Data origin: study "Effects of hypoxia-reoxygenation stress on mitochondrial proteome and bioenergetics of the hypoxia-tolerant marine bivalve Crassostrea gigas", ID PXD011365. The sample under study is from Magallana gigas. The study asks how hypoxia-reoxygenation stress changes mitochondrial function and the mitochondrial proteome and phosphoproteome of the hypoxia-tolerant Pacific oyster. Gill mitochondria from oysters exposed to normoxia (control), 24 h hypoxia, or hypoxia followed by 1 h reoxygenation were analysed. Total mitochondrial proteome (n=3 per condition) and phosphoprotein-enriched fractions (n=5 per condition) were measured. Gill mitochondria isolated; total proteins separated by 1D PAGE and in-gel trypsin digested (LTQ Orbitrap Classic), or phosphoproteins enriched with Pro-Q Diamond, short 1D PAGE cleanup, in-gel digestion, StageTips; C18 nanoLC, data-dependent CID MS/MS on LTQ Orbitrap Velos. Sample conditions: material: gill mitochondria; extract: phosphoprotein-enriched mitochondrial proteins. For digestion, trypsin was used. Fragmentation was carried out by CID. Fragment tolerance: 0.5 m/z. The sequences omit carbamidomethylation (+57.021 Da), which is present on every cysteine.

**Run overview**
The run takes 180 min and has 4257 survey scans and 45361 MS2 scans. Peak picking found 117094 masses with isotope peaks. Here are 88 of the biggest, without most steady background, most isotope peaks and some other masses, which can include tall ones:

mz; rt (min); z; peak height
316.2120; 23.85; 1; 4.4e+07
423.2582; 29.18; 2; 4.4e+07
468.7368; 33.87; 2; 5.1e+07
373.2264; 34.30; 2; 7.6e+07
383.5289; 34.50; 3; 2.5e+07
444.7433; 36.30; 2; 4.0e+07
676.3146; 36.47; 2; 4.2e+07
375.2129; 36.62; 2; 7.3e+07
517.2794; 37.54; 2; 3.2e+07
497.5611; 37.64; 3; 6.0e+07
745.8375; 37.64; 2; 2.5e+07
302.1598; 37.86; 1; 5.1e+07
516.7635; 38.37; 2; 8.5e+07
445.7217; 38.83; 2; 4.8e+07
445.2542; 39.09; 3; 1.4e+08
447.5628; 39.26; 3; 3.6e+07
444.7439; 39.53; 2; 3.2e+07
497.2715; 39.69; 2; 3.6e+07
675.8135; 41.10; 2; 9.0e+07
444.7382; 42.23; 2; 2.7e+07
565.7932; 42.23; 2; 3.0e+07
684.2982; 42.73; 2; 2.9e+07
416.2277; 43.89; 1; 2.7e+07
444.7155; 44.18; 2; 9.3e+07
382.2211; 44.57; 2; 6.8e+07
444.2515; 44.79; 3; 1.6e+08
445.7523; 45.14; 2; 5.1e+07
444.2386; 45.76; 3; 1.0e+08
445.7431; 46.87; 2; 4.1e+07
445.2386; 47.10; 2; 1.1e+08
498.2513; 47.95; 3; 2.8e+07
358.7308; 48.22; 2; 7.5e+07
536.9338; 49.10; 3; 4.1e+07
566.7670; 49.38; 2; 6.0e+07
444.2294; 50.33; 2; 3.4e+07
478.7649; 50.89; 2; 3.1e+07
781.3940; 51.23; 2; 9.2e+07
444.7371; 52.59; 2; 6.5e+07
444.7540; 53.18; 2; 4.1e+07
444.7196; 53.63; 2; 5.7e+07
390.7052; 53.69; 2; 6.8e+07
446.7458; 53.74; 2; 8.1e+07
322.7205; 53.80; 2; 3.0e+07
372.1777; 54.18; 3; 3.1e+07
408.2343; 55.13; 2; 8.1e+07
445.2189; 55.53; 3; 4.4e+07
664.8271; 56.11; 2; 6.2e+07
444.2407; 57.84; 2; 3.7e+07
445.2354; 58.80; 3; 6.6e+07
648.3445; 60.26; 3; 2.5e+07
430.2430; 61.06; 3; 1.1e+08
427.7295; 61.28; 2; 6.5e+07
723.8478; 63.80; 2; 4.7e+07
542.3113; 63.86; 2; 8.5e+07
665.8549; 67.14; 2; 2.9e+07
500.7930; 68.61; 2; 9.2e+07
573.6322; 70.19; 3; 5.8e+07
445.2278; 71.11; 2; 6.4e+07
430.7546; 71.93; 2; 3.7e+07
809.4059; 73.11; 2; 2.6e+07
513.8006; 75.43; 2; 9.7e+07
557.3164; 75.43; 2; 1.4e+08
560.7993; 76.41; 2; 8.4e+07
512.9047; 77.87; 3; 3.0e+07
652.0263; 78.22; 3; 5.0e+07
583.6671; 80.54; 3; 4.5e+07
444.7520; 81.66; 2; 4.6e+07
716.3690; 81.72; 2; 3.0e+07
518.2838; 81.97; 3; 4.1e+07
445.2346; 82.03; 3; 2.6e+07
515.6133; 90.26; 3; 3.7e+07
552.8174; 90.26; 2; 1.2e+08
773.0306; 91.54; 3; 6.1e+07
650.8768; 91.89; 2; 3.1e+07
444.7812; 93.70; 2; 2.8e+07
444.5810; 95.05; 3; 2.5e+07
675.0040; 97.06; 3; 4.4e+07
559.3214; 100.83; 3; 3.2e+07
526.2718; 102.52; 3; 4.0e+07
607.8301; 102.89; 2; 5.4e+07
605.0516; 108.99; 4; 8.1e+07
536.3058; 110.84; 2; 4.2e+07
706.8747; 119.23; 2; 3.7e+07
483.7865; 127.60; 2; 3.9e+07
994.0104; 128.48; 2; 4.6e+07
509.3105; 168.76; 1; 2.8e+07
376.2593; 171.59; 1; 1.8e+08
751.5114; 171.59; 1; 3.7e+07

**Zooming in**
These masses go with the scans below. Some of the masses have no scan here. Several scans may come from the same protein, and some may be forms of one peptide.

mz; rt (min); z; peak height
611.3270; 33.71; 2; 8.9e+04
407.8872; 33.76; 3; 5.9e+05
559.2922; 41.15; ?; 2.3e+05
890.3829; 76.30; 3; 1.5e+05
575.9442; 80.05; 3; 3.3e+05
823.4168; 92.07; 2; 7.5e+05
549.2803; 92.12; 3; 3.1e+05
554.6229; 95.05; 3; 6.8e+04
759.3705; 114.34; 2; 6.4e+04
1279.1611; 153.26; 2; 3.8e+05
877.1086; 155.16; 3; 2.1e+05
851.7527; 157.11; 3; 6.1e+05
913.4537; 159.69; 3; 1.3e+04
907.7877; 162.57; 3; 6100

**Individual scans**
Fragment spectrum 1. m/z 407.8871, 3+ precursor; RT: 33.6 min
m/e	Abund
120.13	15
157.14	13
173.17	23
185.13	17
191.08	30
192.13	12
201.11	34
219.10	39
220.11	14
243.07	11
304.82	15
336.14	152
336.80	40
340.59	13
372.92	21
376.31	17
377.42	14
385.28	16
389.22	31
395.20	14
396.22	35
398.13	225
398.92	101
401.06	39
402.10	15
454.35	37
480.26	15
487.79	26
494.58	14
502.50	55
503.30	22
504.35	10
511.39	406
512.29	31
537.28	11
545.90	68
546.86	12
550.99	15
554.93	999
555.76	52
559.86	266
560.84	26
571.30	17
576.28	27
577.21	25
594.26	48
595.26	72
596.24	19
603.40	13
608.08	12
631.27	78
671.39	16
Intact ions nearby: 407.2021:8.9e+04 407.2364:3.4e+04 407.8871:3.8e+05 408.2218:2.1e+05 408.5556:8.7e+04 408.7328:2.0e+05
Likeliest peptide: LSNSPDKFSVK
Estimated probability: 0.99
Annotated peaks:
173.17 → a(2)
201.11 → b(2)
454.35 → y(8)^2
511.39 → y(9)^2
554.93 → y(10)^2

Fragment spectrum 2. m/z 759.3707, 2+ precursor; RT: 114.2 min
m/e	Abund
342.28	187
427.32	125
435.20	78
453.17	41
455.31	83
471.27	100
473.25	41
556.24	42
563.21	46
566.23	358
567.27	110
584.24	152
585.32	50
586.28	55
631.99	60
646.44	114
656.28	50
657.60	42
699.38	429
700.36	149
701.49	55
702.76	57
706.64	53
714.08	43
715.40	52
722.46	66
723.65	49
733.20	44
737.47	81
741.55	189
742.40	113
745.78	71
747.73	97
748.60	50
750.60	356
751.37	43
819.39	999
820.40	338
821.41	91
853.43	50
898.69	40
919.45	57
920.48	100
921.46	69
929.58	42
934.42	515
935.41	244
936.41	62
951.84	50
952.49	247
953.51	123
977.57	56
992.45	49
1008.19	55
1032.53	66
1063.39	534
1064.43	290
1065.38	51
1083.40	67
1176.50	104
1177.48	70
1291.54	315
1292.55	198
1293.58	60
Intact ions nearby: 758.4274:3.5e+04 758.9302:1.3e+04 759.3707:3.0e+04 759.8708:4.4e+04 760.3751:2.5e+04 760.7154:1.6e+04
Likeliest peptide: ILDIEDPGVMMER
Estimated probability: 0.99
Annotated peaks:
342.28 → b(3)
427.32 → a(4)
435.20 → y(3)
455.31 → b(4)
556.24 → a(5)
566.23 → y(4)
567.27 → y(4) M+1
584.24 → b(5)
585.32 → b(5) M+1
646.44 → y(11)^2
699.38 → b(6)
700.36 → b(6) M+1
722.46 → y(6)
750.60 → parent-H2O^2
819.39 → y(7)
820.40 → y(7) M+1
853.43 → b(8)
934.42 → y(8)
935.41 → y(8) M+1
952.49 → b(9)
953.51 → b(9) M+1
1063.39 → y(9)
1064.43 → y(9) M+1
1083.40 → b(10)
1176.50 → y(10)
1177.48 → y(10) M+1
1291.54 → y(11)
1292.55 → y(11) M+1

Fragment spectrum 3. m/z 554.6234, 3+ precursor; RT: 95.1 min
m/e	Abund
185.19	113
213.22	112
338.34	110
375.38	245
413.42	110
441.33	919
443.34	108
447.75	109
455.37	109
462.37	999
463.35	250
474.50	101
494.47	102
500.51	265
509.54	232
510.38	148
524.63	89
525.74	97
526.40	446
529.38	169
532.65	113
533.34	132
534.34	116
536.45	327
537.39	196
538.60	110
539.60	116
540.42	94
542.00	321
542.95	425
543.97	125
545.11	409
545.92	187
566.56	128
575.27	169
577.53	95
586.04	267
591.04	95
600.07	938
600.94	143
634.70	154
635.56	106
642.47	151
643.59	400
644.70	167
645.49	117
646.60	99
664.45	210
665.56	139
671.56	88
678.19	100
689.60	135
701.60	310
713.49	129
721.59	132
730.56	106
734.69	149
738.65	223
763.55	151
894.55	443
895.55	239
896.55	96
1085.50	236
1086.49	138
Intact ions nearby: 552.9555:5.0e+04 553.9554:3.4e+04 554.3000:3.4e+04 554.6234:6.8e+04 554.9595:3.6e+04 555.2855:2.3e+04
Likeliest peptide: LADAGTLAEENISSIR isolated at M+2
Estimated probability: 0.99
Annotated peaks:
185.19 → b(2)
375.38 → y(3)
462.37 → y(4)
463.35 → y(4) M+1
474.50 → y(8)^2
529.38 → b(6)
566.56 → y(10)^2
575.27 → y(5)
591.04 → b(12)-H2O^2
600.07 → b(12)^2
642.47 → b(7)
643.59 → b(13)^2
689.60 → y(6)
713.49 → b(8)
734.69 → b(15)-H2O^2
738.65 → y(14)^2
1085.50 → b(11)
1086.49 → b(11) M+1

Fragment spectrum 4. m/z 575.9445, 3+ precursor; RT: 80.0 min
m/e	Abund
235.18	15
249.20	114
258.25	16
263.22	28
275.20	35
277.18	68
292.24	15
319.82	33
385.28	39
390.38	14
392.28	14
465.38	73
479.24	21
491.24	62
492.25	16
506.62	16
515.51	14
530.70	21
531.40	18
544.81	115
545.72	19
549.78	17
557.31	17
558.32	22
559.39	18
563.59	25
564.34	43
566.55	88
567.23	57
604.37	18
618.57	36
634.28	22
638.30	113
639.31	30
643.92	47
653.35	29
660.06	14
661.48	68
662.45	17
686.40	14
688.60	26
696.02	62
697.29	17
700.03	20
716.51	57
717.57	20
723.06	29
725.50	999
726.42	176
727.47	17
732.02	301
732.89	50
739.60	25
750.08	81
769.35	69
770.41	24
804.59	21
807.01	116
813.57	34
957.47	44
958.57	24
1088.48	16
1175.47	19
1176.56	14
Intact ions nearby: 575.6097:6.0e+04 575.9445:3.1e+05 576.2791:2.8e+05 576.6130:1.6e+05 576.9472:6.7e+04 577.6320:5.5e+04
Likeliest peptide: LYYKEPYMFTDQK
Estimated probability: 0.99
Annotated peaks:
249.20 → a(2)
275.20 → y(2)
277.18 → b(2)
319.82 → y(5)^2
385.28 → y(6)^2
479.24 → b(7)^2
491.24 → y(4)
492.25 → y(4) M+1
544.81 → b(8)^2
638.30 → y(5)
639.31 → y(5) M+1
643.92 → y(10)^2
725.50 → y(11)^2
769.35 → y(6)
770.41 → y(6) M+1
807.01 → y(12)^2
957.47 → b(7)
958.57 → b(7) M+1
1088.48 → b(8)

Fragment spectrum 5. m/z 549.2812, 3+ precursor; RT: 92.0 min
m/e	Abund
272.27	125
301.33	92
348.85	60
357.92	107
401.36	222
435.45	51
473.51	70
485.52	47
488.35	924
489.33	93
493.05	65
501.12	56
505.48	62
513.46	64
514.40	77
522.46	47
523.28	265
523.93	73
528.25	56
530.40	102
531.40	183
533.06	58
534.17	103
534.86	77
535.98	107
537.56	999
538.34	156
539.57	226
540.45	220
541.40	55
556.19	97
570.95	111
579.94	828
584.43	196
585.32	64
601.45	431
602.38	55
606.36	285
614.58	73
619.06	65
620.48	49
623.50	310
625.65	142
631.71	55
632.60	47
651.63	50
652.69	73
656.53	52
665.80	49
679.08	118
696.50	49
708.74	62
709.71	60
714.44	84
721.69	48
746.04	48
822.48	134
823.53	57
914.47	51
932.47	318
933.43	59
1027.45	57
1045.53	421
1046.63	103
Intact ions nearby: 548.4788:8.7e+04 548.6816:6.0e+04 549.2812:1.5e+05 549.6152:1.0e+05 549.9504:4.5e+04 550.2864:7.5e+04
Likeliest peptide: VGTTSEDLEILSEPR
Estimated probability: 0.90
Annotated peaks:
272.27 → y(2)
301.33 → y(5)^2
357.92 → y(6)^2
401.36 → y(3)
488.35 → y(4)
489.33 → y(4) M+1
523.28 → b(10)^2
570.95 → b(11)-H2O^2
579.94 → b(11)^2
584.43 → y(5)-NH3
585.32 → y(5)-NH3 M+1
601.45 → y(5)
602.38 → y(5) M+1
623.50 → b(12)^2
679.08 → b(13)-H2O^2
696.50 → y(6)-H2O
714.44 → y(6)
914.47 → b(9)-H2O
932.47 → b(9)
933.43 → b(9) M+1
1045.53 → b(10)
1046.63 → b(10) M+1

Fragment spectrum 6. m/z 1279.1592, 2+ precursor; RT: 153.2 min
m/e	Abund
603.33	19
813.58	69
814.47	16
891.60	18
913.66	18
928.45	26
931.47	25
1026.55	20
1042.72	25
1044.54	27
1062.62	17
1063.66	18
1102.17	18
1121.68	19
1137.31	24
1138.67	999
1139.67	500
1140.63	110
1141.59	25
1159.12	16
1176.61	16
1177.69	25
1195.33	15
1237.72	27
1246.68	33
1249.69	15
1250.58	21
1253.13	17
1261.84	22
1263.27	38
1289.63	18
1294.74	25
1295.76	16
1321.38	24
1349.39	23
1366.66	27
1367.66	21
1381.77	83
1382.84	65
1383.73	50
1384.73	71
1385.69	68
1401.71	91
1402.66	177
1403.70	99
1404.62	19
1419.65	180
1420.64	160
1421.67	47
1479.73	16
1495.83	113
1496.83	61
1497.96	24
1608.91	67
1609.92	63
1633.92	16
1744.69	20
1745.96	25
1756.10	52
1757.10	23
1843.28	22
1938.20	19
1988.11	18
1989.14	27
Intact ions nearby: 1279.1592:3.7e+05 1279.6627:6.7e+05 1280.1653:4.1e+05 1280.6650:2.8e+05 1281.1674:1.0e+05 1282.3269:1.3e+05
Likeliest peptide: none found

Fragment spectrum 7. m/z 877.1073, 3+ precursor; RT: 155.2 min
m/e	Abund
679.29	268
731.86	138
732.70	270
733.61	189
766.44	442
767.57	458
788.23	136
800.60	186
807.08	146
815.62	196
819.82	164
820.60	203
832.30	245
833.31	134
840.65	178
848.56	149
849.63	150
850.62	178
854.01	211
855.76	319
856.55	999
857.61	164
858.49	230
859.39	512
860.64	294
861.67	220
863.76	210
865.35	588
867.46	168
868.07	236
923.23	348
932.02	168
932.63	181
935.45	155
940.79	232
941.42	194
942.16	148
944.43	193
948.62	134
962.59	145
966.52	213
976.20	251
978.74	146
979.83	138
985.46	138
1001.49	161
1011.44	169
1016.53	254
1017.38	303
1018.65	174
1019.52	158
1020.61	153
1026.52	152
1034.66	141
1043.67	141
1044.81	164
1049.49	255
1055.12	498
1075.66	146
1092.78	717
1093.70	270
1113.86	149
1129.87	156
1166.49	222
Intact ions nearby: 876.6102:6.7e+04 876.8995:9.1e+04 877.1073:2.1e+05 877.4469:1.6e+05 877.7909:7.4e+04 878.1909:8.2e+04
Likeliest peptide: YLADARPMVFQGLAETVSFEDLR isolated at M+1
Estimated probability: 0.85
Other contenders: YLADARPMVFQ[+0.9840]GLAETVSFEDLR, probability 0.10
A deamidated peptide is hard to tell from a heavier isotope of the unmodified one.
Annotated peaks for the leading candidate:
679.29 → y(5)
731.86 → b(13)^2
766.44 → y(6)
767.57 → b(14)^2
855.76 → y(15)^2
865.35 → y(7)
932.02 → b(17)^2
966.52 → y(8)
1017.38 → b(9)
1166.49 → y(10)

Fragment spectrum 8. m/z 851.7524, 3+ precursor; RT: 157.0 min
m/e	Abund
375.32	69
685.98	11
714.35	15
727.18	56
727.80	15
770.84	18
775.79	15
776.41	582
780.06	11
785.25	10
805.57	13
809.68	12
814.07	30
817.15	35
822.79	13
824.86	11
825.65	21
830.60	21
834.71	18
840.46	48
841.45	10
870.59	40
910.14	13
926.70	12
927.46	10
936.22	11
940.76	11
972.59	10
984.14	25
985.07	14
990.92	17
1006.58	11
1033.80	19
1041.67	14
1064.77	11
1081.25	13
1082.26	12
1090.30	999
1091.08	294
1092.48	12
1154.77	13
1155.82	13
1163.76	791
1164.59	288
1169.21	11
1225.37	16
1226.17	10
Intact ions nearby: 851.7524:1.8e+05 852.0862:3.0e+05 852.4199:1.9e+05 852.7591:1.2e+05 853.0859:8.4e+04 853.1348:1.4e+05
Likeliest peptide: NIFPDNIIQAGFQHLMTTYSDK
Estimated probability: 0.90
Annotated peaks:
375.32 → b(3)
727.18 → y(19)^3
776.41 → y(20)^3
870.59 → y(15)^2
984.14 → y(17)^2
1090.30 → y(19)^2
1163.76 → y(20)^2

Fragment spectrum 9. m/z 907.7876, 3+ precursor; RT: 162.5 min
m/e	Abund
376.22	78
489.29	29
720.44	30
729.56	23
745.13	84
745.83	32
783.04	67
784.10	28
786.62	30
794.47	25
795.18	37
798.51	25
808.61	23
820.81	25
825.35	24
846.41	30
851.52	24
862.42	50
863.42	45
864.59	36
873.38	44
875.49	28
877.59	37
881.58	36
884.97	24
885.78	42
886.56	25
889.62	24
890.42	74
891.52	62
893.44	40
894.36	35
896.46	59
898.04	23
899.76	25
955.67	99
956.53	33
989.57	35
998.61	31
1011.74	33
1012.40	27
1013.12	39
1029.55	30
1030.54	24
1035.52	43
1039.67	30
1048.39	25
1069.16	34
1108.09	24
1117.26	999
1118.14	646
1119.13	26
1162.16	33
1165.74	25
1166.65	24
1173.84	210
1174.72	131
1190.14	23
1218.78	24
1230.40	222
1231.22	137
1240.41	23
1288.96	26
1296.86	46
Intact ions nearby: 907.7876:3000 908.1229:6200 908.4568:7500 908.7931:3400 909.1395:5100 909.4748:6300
Likeliest peptide: MMILPLIVSCMITGLTSMDVHSSGK
Estimated probability: 0.90
Annotated peaks:
376.22 → b(3)
489.29 → b(4)
745.13 → y(21)^3
794.47 → b(7)-H2O
862.42 → y(16)^2
955.67 → y(18)^2
998.61 → b(9)
1048.39 → y(10)
1117.26 → y(21)^2
1173.84 → y(22)^2
1230.40 → y(23)^2

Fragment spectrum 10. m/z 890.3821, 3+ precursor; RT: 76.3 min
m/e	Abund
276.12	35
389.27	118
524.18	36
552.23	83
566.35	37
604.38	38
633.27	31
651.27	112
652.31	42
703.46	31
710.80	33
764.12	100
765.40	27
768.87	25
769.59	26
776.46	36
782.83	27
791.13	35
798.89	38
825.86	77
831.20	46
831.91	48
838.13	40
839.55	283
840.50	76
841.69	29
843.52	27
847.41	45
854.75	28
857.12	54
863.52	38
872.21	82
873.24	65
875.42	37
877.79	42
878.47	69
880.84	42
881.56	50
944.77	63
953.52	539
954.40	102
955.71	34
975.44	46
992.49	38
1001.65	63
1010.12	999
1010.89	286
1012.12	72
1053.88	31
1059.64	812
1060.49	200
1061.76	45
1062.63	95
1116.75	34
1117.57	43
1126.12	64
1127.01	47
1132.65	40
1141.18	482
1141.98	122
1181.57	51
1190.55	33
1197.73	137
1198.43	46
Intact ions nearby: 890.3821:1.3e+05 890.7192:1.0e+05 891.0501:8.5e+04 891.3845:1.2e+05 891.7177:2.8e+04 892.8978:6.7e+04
Likeliest peptide: CDLYVINNPCGENEKCVEDNAR
Estimated probability: 0.99
Annotated peaks:
276.12 → b(2)
389.27 → b(3)
552.23 → b(4)
604.38 → y(5)
633.27 → b(5)-H2O
651.27 → b(5)
652.31 → b(5) M+1
703.46 → y(6)
710.80 → y(12)^2
764.12 → b(6)
839.55 → y(14)^2
863.52 → y(7)
878.47 → b(7)
953.52 → y(16)^2
992.49 → b(8)
1010.12 → y(17)^2
1059.64 → y(18)^2
1141.18 → y(19)^2
1197.73 → y(20)^2

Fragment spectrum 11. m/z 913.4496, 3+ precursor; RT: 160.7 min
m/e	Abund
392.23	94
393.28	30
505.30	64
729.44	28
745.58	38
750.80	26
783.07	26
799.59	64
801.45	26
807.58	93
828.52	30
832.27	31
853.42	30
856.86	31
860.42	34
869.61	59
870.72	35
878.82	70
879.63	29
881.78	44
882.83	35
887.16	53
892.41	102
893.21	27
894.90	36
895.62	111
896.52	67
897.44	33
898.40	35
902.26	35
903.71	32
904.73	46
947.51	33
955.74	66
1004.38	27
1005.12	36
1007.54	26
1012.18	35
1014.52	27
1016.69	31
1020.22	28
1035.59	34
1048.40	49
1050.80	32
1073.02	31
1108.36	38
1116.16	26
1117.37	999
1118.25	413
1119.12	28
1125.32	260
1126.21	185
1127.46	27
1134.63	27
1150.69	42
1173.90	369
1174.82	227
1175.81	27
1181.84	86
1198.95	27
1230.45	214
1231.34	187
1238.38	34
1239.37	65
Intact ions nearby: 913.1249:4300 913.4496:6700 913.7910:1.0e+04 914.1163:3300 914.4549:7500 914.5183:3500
Likeliest peptide: M[+15.9949]MILPLIVSCMITGLTSMDVHSSGK isolated at M+1
Estimated probability: 0.60
Other contenders: MM[+15.9949]ILPLIVSCMITGLTSMDVHSSGK isolated at M+1, probability 0.30
The site of the modification is ambiguous.
Annotated peaks for the leading candidate:
392.23 → b(3)
393.28 → b(3) M+1
505.30 → b(4)
729.44 → y(7)
828.52 → b(7)
860.42 → y(8)
947.51 → y(9)
1012.18 → y(19)^2
1014.52 → b(9)
1048.40 → y(10)
1117.37 → y(21)^2
1173.90 → y(22)^2
1230.45 → y(23)^2

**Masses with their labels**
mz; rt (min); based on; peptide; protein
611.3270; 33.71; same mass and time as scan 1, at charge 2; LSNSPDKFSVK; Amine oxidase domain-containing protein (A0A8W8NMS1)
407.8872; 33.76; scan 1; LSNSPDKFSVK; Amine oxidase domain-containing protein (A0A8W8NMS1)
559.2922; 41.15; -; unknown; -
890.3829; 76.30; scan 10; CDLYVINNPCGENEKCVEDNAR; Fibrillin-1 (A0A8W8NHU5)
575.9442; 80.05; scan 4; LYYKEPYMFTDQK; a variant or close relative of Excitatory amino acid transporter 2 (K1PHK7)
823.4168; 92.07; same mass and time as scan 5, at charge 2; VGTTSEDLEILSEPR; Amine oxidase domain-containing protein (A0A8W8NMS1)
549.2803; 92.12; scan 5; VGTTSEDLEILSEPR; Amine oxidase domain-containing protein (A0A8W8NMS1)
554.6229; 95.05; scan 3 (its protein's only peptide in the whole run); LADAGTLAEENISSIR isolated at M+2; Uncharacterized protein (A0A8W8KDA5) (rests on one peptide)
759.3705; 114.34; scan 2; ILDIEDPGVMMER; Excitatory amino acid transporter 2 (K1PHK7)
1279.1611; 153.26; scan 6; unknown; -
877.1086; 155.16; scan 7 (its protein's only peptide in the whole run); YLADARPMVFQGLAETVSFEDLR isolated at M+1; Uncharacterized protein (K1QLI8) (rests on one peptide)
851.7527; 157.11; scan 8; NIFPDNIIQAGFQHLMTTYSDK; Excitatory amino acid transporter 2 (K1PHK7)
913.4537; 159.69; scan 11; M[+15.9949]MILPLIVSCMITGLTSMDVHSSGK isolated at M+1 (site uncertain); Excitatory amino acid transporter 2 (K1PHK7)
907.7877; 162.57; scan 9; MMILPLIVSCMITGLTSMDVHSSGK; Excitatory amino acid transporter 2 (K1PHK7)

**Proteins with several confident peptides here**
- Scans 1 and 5: 2 peptides of Amine oxidase domain-containing protein (A0A8W8NMS1, Magallana gigas). These scans cover residues 54-64 and 432-446 of its 561 residues.
- Scans 2, 4, 8, 9 and 11: 4 peptides of Excitatory amino acid transporter 2 (CGI_10012016, K1PHK7, Magallana gigas) or of its close relatives.